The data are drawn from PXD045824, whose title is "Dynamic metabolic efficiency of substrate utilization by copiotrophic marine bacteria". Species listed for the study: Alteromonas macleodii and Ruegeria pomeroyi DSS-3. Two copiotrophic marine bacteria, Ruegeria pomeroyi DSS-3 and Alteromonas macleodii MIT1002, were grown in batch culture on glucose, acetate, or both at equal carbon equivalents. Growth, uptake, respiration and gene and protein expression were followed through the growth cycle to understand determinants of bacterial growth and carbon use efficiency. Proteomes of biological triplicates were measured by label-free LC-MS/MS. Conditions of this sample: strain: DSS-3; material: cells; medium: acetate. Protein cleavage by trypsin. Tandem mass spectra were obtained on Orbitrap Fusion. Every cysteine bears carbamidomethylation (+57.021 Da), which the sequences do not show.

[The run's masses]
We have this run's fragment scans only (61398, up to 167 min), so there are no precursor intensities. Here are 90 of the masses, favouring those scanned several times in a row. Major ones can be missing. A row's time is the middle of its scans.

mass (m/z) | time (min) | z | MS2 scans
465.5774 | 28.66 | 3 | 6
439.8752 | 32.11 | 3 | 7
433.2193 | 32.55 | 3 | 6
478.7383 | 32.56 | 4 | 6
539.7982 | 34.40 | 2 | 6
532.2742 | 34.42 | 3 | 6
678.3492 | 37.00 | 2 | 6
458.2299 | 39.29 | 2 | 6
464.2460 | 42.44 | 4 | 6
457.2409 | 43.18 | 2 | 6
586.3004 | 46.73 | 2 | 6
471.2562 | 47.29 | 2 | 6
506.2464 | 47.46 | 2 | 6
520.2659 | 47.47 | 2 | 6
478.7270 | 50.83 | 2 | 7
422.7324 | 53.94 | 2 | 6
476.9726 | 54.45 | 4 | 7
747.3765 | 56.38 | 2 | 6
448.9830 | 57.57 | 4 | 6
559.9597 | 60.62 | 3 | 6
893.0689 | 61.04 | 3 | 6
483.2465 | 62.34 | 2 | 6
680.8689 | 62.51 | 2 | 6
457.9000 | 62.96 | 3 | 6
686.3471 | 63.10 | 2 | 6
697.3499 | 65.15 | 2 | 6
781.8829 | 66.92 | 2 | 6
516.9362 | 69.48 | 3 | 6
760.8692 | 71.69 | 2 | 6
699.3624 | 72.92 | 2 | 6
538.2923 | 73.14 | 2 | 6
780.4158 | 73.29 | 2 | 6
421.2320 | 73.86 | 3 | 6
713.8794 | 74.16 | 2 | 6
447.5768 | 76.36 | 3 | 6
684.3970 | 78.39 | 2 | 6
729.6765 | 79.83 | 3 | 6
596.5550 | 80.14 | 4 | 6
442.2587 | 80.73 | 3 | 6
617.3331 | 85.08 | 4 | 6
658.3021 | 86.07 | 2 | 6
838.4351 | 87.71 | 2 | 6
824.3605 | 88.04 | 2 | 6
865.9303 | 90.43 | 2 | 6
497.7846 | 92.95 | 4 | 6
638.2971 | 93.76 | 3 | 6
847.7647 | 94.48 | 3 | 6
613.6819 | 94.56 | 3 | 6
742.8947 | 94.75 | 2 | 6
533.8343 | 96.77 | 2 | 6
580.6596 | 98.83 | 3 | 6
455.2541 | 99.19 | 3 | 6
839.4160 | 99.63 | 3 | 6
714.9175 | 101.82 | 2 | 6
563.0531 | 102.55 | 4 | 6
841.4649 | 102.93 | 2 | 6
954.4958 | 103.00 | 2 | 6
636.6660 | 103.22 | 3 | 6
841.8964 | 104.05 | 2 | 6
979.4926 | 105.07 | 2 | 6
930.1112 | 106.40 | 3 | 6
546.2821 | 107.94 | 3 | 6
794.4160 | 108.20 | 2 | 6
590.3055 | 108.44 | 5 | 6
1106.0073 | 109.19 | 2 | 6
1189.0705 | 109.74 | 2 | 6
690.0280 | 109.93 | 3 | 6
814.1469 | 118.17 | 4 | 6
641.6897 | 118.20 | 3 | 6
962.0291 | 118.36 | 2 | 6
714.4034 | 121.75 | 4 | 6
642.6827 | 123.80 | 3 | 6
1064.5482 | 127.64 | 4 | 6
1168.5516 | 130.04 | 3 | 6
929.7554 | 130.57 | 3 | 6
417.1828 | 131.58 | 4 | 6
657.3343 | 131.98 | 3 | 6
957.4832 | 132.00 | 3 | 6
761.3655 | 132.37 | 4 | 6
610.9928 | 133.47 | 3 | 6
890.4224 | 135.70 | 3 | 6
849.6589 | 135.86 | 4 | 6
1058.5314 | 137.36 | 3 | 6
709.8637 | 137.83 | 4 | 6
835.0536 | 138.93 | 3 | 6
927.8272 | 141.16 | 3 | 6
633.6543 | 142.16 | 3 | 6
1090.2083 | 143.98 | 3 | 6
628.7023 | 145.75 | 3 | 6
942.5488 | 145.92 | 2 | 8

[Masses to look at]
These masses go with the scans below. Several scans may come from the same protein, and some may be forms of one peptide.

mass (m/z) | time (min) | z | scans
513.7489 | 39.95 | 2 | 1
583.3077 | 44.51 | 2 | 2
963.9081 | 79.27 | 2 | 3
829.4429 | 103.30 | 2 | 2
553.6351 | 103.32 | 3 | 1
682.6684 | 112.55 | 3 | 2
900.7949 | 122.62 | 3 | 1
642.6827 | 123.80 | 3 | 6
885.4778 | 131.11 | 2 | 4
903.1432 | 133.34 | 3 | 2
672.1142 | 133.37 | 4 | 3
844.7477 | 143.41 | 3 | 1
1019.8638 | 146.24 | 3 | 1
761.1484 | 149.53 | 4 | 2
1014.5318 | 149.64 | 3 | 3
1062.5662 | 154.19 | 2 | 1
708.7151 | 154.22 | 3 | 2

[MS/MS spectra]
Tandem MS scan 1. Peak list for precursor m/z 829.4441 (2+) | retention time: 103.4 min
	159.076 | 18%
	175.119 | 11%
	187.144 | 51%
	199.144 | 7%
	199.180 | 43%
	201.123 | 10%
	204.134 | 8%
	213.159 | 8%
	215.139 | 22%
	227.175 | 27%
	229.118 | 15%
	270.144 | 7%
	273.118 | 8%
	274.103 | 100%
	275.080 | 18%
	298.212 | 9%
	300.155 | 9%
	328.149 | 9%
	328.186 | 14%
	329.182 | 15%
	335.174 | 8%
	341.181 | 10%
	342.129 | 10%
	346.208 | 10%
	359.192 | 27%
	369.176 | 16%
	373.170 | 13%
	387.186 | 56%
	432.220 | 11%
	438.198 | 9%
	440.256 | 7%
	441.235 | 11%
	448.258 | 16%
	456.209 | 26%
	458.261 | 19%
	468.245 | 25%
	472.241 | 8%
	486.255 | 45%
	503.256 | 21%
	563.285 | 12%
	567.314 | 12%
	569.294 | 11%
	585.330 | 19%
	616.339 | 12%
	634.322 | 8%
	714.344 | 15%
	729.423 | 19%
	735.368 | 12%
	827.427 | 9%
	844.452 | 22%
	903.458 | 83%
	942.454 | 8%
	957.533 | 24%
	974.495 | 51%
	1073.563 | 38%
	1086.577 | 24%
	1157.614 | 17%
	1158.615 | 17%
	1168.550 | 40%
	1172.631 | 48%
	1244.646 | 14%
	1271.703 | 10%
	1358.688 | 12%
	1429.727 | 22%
Marked peaks: {"159.076": "b2", "199.144": "int VV", "201.123": "int DL-28", "204.134": "y2", "213.159": "int LV", "229.118": "int DL", "270.144": "int PAT", "274.103": "b3", "300.155": "int ADL", "328.186": "int DLV", "335.174": "y3", "341.181": "int APAT", "359.192": "a4", "369.176": "b4-18", "387.186": "b4", "448.258": "y4", "456.209": "int PATAD", "458.261": "a5", "468.245": "b5-18", "486.255": "b5", "563.285": "y5", "567.314": "b6-18", "569.294": "int PATADL", "634.322": "y6", "735.368": "y7", "903.458": "y9", "974.495": "y10", "1073.563": "y11", "1172.631": "y12", "1271.703": "y13"}
Peptide: SADLVVVAPATADLMGK - 99%
Probable co-eluting peptide: LIANSAELDLIAAGER [z=2] - y1 175.119, b2 227.175, b3 298.212, y4 432.220, y5 503.256, y6 616.339, y7 729.423, y8 844.452, y9 957.533, y10 1086.577, y11 1157.614, y12 1244.646, y13 1358.688, y14 1429.727

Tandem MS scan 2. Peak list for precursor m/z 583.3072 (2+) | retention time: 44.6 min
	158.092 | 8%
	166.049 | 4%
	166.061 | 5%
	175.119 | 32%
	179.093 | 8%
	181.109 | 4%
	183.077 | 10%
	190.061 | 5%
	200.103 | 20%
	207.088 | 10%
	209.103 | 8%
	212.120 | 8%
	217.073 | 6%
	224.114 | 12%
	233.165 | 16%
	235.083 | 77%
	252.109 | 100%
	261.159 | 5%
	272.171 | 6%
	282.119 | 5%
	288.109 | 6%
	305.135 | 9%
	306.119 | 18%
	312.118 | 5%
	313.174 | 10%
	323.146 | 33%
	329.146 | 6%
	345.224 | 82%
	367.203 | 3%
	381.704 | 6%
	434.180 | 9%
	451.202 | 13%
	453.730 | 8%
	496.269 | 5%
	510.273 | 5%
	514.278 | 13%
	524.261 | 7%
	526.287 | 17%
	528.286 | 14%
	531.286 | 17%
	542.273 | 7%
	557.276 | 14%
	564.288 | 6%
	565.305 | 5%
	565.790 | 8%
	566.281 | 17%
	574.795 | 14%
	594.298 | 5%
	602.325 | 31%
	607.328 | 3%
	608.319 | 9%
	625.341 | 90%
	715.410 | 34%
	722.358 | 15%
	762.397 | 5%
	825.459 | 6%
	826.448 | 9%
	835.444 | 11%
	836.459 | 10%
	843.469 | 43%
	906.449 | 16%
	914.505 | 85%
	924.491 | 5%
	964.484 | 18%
Marked peaks: {"158.092": "y1-17", "175.119": "y1", "181.109": "int HA-28", "200.103": "int AQ", "209.103": "int HA", "224.114": "a2", "235.083": "b2-17", "252.109": "b2", "305.135": "b3-18", "306.119": "b3-17", "323.146": "b3", "345.224": "y3", "434.180": "b4-17", "451.202": "b4", "526.287": "y10^2", "531.286": "y5", "564.288": "b5", "574.795": "precursor-17^2", "602.325": "y6", "715.410": "y7", "825.459": "y8-18", "826.448": "y8-17", "843.469": "y8", "914.505": "y9"}
Peptide: NHAQLAADGIR - 99%

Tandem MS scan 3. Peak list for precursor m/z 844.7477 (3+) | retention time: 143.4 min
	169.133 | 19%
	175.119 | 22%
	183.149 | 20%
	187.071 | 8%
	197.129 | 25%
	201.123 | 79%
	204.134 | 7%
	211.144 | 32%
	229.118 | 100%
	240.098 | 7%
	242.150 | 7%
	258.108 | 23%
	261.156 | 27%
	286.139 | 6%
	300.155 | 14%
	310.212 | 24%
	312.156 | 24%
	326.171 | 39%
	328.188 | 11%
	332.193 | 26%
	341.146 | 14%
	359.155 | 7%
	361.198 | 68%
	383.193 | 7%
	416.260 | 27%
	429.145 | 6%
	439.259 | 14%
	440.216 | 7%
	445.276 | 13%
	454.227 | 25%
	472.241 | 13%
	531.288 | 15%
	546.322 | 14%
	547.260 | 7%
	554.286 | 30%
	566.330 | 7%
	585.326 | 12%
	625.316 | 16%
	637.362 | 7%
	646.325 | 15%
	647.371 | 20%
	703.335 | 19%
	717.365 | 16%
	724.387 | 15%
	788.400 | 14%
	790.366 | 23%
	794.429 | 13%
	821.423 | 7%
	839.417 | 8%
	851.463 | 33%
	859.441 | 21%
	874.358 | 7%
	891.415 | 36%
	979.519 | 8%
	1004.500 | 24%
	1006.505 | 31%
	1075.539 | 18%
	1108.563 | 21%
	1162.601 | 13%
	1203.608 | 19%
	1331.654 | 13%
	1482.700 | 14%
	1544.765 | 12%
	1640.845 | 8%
Marked peaks: {"175.119": "y1", "242.150": "int AAV", "258.108": "int DAA", "286.139": "int AVD", "310.212": "int LPV", "312.156": "int PVD", "361.198": "y2", "383.193": "int PVDA", "429.145": "b4-18", "440.216": "int PVDAG", "547.260": "y4", "646.325": "y5", "717.365": "y6", "788.400": "y7", "859.441": "y8", "874.358": "b9", "1006.505": "y9", "1162.601": "y11", "1544.765": "y15", "1640.845": "y16-17"}
Peptide: EMDAAVDAALPVDAGVFAAAVADWR with an M+1 precursor - 90%

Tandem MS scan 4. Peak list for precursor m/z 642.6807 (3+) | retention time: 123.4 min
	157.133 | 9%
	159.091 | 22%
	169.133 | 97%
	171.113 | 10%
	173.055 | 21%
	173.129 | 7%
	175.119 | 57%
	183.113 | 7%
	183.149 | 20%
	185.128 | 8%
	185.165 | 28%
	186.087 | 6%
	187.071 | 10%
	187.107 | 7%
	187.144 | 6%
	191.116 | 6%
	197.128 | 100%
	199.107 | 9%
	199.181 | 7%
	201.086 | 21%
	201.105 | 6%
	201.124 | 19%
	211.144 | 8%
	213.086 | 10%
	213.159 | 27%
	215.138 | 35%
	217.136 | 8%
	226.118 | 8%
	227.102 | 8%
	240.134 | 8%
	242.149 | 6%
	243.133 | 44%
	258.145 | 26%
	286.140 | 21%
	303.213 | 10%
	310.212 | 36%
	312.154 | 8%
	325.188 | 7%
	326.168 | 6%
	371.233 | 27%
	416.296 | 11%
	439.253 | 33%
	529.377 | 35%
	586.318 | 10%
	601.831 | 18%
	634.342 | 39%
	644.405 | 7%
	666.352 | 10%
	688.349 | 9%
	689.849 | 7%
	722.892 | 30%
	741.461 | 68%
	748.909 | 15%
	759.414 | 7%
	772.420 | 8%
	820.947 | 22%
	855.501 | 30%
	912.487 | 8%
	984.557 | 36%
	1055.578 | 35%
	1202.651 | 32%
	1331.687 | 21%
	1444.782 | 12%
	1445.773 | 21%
Marked peaks: {"169.133": "int PV-28", "171.113": "int GL", "173.055": "b2", "175.119": "y1", "183.149": "int LP-28", "185.165": "int VL-28", "197.128": "int PV", "201.086": "int AE", "211.144": "int LP", "213.086": "int PD", "213.159": "int VL", "215.138": "int LE-28", "243.133": "int LE", "258.145": "a3", "286.140": "b3", "303.213": "y2", "310.212": "int LPV", "326.168": "int PDI", "371.233": "y6^2", "416.296": "y3", "439.253": "int PVLE", "529.377": "y4", "586.318": "int PVLEF", "601.831": "y10^2", "644.405": "y5", "666.352": "y11^2", "722.892": "y12^2", "741.461": "y6", "772.420": "y13^2", "820.947": "y14^2", "855.501": "y7", "984.557": "y8", "1055.578": "y9", "1202.651": "y10", "1331.687": "y11", "1444.782": "y12"}
Peptide: DGLPVLEFAENPDILKR - 99%

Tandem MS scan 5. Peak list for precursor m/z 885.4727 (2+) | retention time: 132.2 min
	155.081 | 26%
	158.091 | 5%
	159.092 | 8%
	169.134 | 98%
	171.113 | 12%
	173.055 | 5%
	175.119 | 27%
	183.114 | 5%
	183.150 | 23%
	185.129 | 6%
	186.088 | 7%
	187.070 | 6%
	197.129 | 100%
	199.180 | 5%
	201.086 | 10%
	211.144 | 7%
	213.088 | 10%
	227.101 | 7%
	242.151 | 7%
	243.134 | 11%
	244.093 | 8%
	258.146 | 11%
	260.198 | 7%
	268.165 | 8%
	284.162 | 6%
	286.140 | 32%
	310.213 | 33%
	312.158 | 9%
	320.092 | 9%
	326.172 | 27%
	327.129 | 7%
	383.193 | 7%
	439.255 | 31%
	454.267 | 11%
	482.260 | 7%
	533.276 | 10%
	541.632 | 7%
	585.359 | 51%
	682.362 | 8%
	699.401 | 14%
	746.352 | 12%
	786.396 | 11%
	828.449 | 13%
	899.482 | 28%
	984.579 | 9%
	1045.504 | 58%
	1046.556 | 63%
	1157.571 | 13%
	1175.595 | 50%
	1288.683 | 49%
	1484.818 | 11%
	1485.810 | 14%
Compared with scan 4, this peptide measures about 156.09 Da lighter. The peaks in common include scan 4's b2 and b3. Shifted by that mass: scan 4's y6 to 585.359 (y5 here), y7 to 699.401 (y6 here), y8 to 828.449 (y7 here), y9 to 899.482 (y8 here), y10 to 1046.556 (y9 here).
Marked peaks: {"173.055": "b2", "258.146": "a3", "260.198": "y2", "268.165": "int GLP", "286.140": "b3", "310.213": "int LPV", "326.172": "int PDI", "327.129": "int NPD", "383.193": "b4", "439.255": "int PVLE", "454.267": "a5", "482.260": "b5", "585.359": "y5", "699.401": "y6", "828.449": "y7", "899.482": "y8", "1046.556": "y9", "1157.571": "y10-18", "1175.595": "y10", "1288.683": "y11", "1484.818": "y13", "1485.810": "y13+i"}
Peptide: DGLPVLEFAENPDILK - 99%

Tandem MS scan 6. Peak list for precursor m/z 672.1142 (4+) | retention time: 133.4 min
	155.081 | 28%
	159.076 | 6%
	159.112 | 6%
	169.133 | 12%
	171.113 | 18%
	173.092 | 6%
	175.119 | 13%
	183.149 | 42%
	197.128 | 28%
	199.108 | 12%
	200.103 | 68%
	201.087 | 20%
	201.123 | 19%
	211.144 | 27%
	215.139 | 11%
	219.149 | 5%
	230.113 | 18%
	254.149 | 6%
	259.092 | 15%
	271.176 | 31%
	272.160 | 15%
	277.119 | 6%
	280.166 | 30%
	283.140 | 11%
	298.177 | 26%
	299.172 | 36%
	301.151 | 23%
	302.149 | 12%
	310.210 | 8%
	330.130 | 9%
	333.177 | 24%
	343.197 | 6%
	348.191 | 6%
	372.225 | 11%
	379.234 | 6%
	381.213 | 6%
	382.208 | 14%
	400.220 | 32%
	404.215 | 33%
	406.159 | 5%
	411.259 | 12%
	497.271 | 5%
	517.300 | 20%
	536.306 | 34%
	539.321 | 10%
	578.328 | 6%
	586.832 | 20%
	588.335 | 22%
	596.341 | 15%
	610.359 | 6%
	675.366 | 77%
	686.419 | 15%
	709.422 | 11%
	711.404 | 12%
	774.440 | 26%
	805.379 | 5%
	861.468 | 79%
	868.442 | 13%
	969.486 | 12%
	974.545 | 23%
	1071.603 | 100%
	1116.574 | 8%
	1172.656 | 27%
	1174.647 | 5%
Marked peaks: {"159.076": "int TG", "169.133": "int PV-28", "171.113": "int AV", "173.092": "int AE-28", "183.149": "int PL-28", "197.128": "int PV", "199.108": "int TP", "200.103": "b3", "201.087": "int AE", "201.123": "int VT", "211.144": "int PL", "215.139": "int LT", "230.113": "int TGA", "254.149": "int AVT-18", "259.092": "int EE", "271.176": "a4", "272.160": "int AVT", "277.119": "int EF", "280.166": "int VTP-18", "298.177": "int VTP", "299.172": "b4", "301.151": "int TGAA", "310.210": "int PVL", "330.130": "int AEE", "333.177": "y3", "343.197": "int AAVT", "348.191": "int FVT", "372.225": "a5", "382.208": "b5-18", "400.220": "b5", "404.215": "y4", "406.159": "int EEF", "411.259": "int TPVL", "497.271": "b6", "517.300": "y5", "536.306": "y11^2", "539.321": "int PVLTGA", "578.328": "b7-18", "586.832": "y12^2", "588.335": "y6", "596.341": "b7", "675.366": "y7", "709.422": "b8", "774.440": "y8", "861.468": "y9", "974.545": "y10", "1071.603": "y11", "1172.656": "y12"}
Peptide: GAAVTPVLTGAAEEFVTPLSVSALAGEK - 99%

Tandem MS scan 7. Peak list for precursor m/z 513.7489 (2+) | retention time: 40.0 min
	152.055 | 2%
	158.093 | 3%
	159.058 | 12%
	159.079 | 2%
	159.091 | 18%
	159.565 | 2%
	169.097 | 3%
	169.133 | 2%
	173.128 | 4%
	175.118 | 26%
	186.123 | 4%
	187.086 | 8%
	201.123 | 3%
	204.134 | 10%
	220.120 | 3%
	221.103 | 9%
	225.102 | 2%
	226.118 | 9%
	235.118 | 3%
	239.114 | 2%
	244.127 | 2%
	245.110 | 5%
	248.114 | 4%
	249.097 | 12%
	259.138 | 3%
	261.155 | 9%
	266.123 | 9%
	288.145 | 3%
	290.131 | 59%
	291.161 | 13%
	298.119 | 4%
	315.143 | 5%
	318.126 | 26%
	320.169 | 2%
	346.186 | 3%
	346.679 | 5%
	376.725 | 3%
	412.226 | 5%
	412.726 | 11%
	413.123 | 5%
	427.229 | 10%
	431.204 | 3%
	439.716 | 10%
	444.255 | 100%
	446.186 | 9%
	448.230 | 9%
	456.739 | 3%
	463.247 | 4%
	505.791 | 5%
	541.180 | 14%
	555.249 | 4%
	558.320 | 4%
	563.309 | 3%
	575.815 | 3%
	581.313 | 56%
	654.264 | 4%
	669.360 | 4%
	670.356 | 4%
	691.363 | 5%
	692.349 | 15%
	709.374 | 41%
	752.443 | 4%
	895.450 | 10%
Marked peaks: {"158.093": "y1-17", "159.091": "immonium W", "169.097": "int PA", "175.118": "y1", "235.118": "int HP", "259.138": "y2-17", "266.123": "int QH", "290.131": "a2", "291.161": "y5^2", "315.143": "int WQ", "318.126": "b2", "346.186": "y6-18^2", "346.679": "y6-17^2", "427.229": "y4-17", "439.716": "y7-17^2", "444.255": "y4", "446.186": "b3", "448.230": "y7^2", "563.309": "y5-18", "581.313": "y5", "691.363": "y6-18", "692.349": "y6-17", "709.374": "y6", "895.450": "y7"}
Peptide: MWQHPATR - 99%

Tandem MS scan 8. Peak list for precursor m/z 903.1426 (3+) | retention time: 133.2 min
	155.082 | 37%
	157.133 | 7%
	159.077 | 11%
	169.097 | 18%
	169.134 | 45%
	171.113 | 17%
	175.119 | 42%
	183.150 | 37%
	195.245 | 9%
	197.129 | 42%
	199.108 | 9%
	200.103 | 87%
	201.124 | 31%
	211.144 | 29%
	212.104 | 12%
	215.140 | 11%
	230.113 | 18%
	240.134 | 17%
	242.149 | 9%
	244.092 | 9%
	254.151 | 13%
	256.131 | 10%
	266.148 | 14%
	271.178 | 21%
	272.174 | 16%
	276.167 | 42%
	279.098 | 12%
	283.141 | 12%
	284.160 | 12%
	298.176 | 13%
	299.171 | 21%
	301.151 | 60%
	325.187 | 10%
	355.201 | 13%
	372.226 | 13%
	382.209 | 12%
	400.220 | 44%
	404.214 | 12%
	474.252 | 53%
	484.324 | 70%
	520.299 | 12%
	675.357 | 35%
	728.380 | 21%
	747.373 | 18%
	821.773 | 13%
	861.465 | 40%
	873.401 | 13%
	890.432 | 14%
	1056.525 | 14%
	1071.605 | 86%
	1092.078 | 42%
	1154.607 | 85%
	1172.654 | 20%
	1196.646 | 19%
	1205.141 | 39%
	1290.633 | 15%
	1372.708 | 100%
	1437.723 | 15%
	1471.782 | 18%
Marked peaks: {"200.103": "b3", "212.104": "int TGA-18", "230.113": "int TGA", "242.149": "int AAV", "271.178": "a4", "298.176": "int VTP", "299.171": "b4", "301.151": "int TGAA", "372.226": "a5", "382.209": "b5-18", "400.220": "b5", "404.214": "y4", "861.465": "y9", "1071.605": "y11", "1154.607": "y23^2", "1172.654": "y12", "1205.141": "y24^2"}
Peptide: GAAVTPVLTGAAEEFVTPLSVSALAGEK plus a sodium ion in place of a proton (+21.982 Da), site not determined - 40%

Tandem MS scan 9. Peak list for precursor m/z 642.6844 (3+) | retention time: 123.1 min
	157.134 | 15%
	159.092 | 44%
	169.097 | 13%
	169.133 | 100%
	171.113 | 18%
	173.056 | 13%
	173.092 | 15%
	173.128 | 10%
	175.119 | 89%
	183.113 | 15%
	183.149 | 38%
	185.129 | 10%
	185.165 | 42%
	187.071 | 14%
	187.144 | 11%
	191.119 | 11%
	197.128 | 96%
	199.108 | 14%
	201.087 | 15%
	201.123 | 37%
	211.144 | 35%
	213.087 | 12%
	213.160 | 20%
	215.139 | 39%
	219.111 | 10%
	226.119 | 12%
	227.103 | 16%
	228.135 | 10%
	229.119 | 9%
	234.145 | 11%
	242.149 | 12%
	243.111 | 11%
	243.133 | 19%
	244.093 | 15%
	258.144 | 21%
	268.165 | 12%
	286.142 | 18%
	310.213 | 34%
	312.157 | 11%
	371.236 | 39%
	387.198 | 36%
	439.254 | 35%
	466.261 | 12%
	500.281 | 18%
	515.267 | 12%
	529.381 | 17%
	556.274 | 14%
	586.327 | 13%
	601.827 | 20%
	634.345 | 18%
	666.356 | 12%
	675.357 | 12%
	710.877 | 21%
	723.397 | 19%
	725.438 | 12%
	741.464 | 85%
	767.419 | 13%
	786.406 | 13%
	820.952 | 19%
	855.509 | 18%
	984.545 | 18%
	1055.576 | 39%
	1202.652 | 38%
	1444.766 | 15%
The same precursor as scan 4 and at about the same time. The peaks in common include scan 4's y7, y8, y9, y10, y10^2, y11^2, y12 and y14^2.
Marked peaks: {"173.056": "b2", "175.119": "y1", "258.144": "a3", "268.165": "int GLP", "286.142": "b3", "310.213": "int LPV", "371.236": "y6^2", "439.254": "int PVLE", "529.381": "y4", "586.327": "int PVLEF", "601.827": "y10^2", "666.356": "y11^2", "741.464": "y6", "820.952": "y14^2", "855.509": "y7", "984.545": "y8", "1055.576": "y9", "1202.652": "y10", "1444.766": "y12"}
Peptide: DGLPVLEFAENPDILKR - 99%

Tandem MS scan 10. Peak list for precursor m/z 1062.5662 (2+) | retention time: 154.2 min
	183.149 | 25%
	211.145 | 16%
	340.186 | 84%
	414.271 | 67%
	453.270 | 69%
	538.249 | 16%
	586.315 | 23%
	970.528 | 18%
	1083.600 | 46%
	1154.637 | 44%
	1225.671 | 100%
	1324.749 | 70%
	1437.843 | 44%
Marked peaks: {"183.149": "int PL-28", "211.145": "int PL", "340.186": "int EPL", "414.271": "y4", "453.270": "int PLEI", "586.315": "y6", "970.528": "y10", "1083.600": "y11", "1154.637": "y12", "1225.671": "y13", "1324.749": "y14", "1437.843": "y15"}
Peptide: MSEPLEIVAAIEAALGDGPLK - 90%

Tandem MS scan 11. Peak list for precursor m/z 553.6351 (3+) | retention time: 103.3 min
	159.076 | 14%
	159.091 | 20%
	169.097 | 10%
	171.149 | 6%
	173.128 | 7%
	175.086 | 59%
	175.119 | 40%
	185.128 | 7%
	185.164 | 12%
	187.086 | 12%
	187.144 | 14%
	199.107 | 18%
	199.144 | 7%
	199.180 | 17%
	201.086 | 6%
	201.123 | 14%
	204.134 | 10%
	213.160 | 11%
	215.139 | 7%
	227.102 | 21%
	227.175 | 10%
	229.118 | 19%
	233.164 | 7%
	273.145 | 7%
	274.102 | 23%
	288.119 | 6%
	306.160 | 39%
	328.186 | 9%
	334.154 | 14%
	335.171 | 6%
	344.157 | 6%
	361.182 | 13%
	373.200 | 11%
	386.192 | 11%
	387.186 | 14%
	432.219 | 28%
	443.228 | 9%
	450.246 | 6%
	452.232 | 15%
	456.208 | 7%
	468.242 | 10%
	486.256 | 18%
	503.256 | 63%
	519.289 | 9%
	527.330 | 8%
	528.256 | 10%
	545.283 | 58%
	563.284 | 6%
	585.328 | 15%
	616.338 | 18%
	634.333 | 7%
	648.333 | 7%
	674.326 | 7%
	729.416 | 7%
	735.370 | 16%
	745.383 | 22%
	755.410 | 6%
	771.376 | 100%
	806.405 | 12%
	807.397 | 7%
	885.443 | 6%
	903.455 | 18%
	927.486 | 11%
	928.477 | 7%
Marked peaks: {"159.076": "b2", "204.134": "y2", "273.145": "y5-18^2", "274.102": "b3", "288.119": "int TAD", "328.186": "int DLV", "335.171": "y3", "387.186": "b4", "443.228": "y9-18^2", "452.232": "y9^2", "456.208": "int PATAD", "468.242": "b5-18", "486.256": "b5", "563.284": "y5", "585.328": "b6", "735.370": "y7", "806.405": "y8", "885.443": "y9-18", "903.455": "y9"}
Peptide: SADLVVVAPATADLMGK with an M+1 precursor - 99%

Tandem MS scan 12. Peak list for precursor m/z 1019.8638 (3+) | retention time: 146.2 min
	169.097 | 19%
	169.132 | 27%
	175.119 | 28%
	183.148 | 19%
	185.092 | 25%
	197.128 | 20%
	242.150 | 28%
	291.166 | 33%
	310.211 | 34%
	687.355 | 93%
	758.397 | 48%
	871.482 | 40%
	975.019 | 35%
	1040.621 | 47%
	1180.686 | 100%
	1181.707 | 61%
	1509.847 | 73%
Marked peaks: {"169.097": "int AP", "169.132": "int PV-28", "175.119": "y1", "197.128": "int PV", "242.150": "int AGL", "310.211": "int PVL", "687.355": "y6", "758.397": "y7", "871.482": "y8", "1180.686": "y11"}
Peptide: MAAGLANDLASTLLM(ox)ATDTPVLIAPAMNVR - 40%; M(ox)AAGLANDLASTLLMATDTPVLIAPAMNVR - 15%

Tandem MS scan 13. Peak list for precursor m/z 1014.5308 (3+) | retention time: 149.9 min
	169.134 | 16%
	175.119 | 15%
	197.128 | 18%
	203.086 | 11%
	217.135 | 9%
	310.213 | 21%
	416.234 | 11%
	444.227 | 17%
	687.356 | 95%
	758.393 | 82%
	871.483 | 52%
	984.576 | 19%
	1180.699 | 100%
Marked peaks: {"169.134": "int PV-28", "175.119": "y1", "197.128": "int PV", "203.086": "b2", "310.213": "int PVL", "416.234": "a5", "444.227": "b5", "687.356": "y6", "758.393": "y7", "871.483": "y8", "984.576": "y9", "1180.699": "y11"}
Peptide: MAAGLANDLASTLLMATDTPVLIAPAMNVR - 90%

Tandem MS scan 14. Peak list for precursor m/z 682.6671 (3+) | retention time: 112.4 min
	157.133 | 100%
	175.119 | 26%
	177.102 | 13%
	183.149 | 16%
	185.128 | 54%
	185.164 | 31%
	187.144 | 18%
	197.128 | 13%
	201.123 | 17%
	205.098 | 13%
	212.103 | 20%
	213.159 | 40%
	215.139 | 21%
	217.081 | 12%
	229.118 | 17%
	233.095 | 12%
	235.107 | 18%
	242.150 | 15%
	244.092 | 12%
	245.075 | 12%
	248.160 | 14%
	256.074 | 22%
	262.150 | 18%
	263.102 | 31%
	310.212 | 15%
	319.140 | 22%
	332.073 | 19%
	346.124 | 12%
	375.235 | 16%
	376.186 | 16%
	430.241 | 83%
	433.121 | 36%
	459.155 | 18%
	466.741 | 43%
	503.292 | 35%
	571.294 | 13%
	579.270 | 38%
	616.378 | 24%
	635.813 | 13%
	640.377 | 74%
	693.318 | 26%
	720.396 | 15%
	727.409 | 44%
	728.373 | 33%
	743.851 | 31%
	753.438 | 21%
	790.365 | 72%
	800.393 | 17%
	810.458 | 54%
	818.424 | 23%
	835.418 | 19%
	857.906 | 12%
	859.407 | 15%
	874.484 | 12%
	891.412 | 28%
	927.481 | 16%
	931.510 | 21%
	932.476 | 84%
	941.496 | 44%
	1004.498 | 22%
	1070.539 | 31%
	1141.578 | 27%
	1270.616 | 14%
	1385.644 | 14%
Marked peaks: {"157.133": "a2", "175.119": "y1", "185.128": "b2", "262.150": "y2", "346.124": "int TDE", "375.235": "y3", "376.186": "int LFD", "503.292": "y4", "571.294": "y10^2", "616.378": "y5", "635.813": "y11^2", "743.851": "y13^2", "753.438": "y6", "800.393": "y14^2", "810.458": "y7", "857.906": "y15^2", "941.496": "y8", "1070.539": "y9", "1141.578": "y10", "1270.616": "y11", "1385.644": "y12"}
Peptide: ALFDLTDEAEMGHIQLSR - 99%
Probable co-eluting peptide: LTLLDQNEIITPNPCFR [z=3] - b2 215.139, y4 579.270, y6 790.365, y7 891.412, b8 927.481, y8 1004.498

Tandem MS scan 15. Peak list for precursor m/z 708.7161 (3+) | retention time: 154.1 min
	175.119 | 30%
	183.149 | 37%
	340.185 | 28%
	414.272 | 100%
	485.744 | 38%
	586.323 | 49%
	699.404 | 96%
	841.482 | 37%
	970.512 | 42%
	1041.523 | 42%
The same neutral mass as scan 10, at another charge and at about the same time. Recurring here: scan 10's y4, y6 and y10.
Marked peaks: {"340.185": "int EPL", "414.272": "y4", "586.323": "y6", "699.404": "y7", "841.482": "y9", "970.512": "y10", "1041.523": "b10"}
Peptide: MSEPLEIVAAIEAALGDGPLK - 90%

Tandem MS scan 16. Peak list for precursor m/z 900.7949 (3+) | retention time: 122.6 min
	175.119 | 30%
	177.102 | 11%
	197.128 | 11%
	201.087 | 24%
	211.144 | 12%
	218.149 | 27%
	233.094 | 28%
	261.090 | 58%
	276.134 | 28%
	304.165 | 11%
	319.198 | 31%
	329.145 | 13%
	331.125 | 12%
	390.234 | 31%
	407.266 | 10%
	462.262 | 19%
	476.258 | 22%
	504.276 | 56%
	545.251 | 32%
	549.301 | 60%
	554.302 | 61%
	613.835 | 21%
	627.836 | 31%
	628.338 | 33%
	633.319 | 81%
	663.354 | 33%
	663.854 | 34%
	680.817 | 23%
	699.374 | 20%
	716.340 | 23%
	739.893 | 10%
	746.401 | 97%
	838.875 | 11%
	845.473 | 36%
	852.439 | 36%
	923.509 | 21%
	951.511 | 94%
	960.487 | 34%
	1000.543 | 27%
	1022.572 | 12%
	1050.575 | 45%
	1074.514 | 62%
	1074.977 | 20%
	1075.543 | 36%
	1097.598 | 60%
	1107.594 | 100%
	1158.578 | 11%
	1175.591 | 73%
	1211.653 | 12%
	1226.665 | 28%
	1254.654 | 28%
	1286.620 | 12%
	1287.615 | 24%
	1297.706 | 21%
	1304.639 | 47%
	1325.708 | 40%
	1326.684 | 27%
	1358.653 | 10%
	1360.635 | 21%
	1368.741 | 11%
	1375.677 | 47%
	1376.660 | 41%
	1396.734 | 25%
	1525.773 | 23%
Marked peaks: {"201.087": "int EA", "211.144": "int PL", "218.149": "y2", "233.094": "a2", "261.090": "b2", "276.134": "int GFA", "304.165": "int VGF", "319.198": "y3", "329.145": "int NDV", "331.125": "int TND", "390.234": "y4", "407.266": "int PPLV", "476.258": "b9^2", "504.276": "y5", "545.251": "b5", "554.302": "b11^2", "627.836": "b12^2", "628.338": "b12^2+i", "633.319": "y6", "663.354": "b13^2", "663.854": "b13^2+i", "746.401": "y7", "845.473": "y8", "852.439": "b8", "923.509": "a9", "951.511": "b9", "1050.575": "b10", "1107.594": "b11", "1175.591": "y11", "1226.665": "a12", "1254.654": "b12", "1286.620": "y12-18", "1287.615": "y12-17", "1297.706": "a13", "1304.639": "y12", "1325.708": "b13", "1358.653": "y13-17", "1368.741": "a14", "1375.677": "y13", "1396.734": "b14", "1525.773": "b15"}
Peptide: MEAGRPPLVVGFAAETNDVIENATAK - 99%

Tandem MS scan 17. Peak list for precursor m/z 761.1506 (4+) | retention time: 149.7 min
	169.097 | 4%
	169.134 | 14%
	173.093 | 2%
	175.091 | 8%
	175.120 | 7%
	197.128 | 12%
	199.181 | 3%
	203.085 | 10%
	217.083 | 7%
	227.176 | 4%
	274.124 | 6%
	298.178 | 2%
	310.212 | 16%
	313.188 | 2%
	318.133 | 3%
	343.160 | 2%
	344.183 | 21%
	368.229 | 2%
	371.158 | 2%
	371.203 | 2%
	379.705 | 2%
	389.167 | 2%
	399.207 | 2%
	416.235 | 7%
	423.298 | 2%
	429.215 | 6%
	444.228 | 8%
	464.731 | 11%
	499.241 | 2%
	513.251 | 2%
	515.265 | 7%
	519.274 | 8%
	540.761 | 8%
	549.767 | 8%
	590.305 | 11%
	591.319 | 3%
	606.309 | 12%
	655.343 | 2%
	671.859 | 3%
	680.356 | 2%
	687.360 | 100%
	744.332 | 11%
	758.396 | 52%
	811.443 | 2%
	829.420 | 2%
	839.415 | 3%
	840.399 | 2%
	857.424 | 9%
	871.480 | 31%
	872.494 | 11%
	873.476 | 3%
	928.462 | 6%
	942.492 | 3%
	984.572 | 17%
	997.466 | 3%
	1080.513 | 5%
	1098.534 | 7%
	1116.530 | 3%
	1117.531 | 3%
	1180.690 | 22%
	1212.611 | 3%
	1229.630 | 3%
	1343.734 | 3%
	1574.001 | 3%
The same neutral mass as scan 13, at another charge and at about the same time. Recurring here: scan 13's b2, b5, y1, y6, y7, y8, y9 and y11.
Marked peaks: {"169.097": "int AP", "169.134": "int PV-28", "173.093": "int AT", "175.091": "a2", "175.120": "y1", "197.128": "int PV", "199.181": "int LL-28", "203.085": "b2", "217.083": "int TD", "227.176": "int LL", "274.124": "b3", "298.178": "int TPV", "310.212": "int PVL", "313.188": "int AAGL", "343.160": "int NDL", "344.183": "y6^2", "371.203": "y3-17", "379.705": "y7^2", "389.167": "int ATDT", "416.235": "a5", "423.298": "int PVLI", "444.228": "b5", "513.251": "int PAMNV", "515.265": "b6", "519.274": "y4", "590.305": "y5", "687.360": "y6", "744.332": "b8", "758.396": "y7", "829.420": "a9", "839.415": "b9-18", "840.399": "b9-17", "857.424": "b9", "871.480": "y8", "928.462": "b10", "984.572": "y9", "997.466": "b11-18", "1098.534": "b12-18", "1116.530": "b12", "1117.531": "b12+i", "1180.690": "y11", "1212.611": "b13-17", "1229.630": "b13"}
Peptide: MAAGLANDLASTLLMATDTPVLIAPAMNVR - 99%

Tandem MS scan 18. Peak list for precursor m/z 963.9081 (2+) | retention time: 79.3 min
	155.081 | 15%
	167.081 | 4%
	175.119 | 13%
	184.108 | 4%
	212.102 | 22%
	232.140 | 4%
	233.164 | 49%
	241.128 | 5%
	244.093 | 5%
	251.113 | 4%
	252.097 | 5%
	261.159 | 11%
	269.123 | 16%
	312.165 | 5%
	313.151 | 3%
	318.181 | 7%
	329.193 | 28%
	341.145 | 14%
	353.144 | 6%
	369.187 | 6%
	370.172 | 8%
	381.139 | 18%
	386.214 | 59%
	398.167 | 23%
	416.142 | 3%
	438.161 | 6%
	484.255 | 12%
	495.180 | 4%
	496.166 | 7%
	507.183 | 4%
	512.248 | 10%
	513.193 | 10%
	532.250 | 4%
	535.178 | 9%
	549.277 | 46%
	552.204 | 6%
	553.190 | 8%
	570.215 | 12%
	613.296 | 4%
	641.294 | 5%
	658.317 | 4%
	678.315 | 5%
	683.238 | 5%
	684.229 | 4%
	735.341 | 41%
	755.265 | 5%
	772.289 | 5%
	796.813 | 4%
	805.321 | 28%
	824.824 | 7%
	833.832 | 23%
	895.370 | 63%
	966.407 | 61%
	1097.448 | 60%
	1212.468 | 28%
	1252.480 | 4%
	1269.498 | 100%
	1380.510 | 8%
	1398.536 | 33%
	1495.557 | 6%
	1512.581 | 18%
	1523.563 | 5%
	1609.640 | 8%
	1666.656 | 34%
Marked peaks: {"155.081": "int GP", "175.119": "y1", "184.108": "int PN-28", "212.102": "int PN", "232.140": "y2", "233.164": "a2", "244.093": "int NE", "261.159": "b2", "269.123": "int GPN", "312.165": "y3-17", "318.181": "b3", "329.193": "y3", "341.145": "int PNE", "369.187": "y4-17", "386.214": "y4", "398.167": "int GPNE", "416.142": "int NEGD", "512.248": "b5-17", "513.193": "int PNEGD", "532.250": "y5-17", "549.277": "y5", "641.294": "b6-17", "658.317": "b6", "678.315": "y6", "735.341": "y7", "796.813": "y15-17^2", "805.321": "y15^2", "824.824": "y16-18^2", "833.832": "y16^2", "895.370": "y8", "966.407": "y9", "1097.448": "y10", "1212.468": "y11", "1252.480": "y12-17", "1269.498": "y12", "1398.536": "y13", "1495.557": "y14-17", "1512.581": "y14", "1609.640": "y15", "1666.656": "y16"}
Peptide: FIGPNEGDMACGEYGPGR - 99%

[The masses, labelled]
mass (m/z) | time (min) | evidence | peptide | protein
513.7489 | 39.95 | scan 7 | MWQHPATR | coaBC
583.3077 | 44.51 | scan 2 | NHAQLAADGIR | coaBC
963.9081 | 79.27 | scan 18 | FIGPNEGDMACGEYGPGR | coaBC
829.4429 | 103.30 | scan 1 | SADLVVVAPATADLMGK | coaBC
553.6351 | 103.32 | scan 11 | SADLVVVAPATADLMGK with an M+1 precursor | coaBC
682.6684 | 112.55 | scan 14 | ALFDLTDEAEMGHIQLSR | coaBC
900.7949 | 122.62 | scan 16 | MEAGRPPLVVGFAAETNDVIENATAK | coaBC
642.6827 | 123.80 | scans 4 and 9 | DGLPVLEFAENPDILKR | coaBC
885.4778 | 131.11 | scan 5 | DGLPVLEFAENPDILK | coaBC
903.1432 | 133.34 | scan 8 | GAAVTPVLTGAAEEFVTPLSVSALAGEK with a sodium ion in place of a proton (+21.982 Da) (unlocalised) (only a guess) | coaBC, if the peptide is right
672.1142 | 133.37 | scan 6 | GAAVTPVLTGAAEEFVTPLSVSALAGEK | coaBC
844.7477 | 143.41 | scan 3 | EMDAAVDAALPVDAGVFAAAVADWR with an M+1 precursor | coaBC
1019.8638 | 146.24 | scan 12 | MAAGLANDLASTLLM(ox)ATDTPVLIAPAMNVR (only a guess) | coaBC, if the peptide is right
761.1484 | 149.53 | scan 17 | MAAGLANDLASTLLMATDTPVLIAPAMNVR | coaBC
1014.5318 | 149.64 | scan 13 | MAAGLANDLASTLLMATDTPVLIAPAMNVR | coaBC
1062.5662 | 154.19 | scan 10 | MSEPLEIVAAIEAALGDGPLK | coaBC
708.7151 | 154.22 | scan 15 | MSEPLEIVAAIEAALGDGPLK | coaBC

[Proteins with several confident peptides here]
- Scans 1, 2, 3, 4, 5, 6, 7, 9, 10, 11, 13, 14, 15, 16, 17 and 18: 12 peptides of Coenzyme A biosynthesis bifunctional protein CoaBC (coaBC, Q5LWD4). These scans cover residues 31-58, 62-134, 136-185, 254-278, 292-308 and 312-337 of its 398 residues. Scans 8 and 12 may belong here too.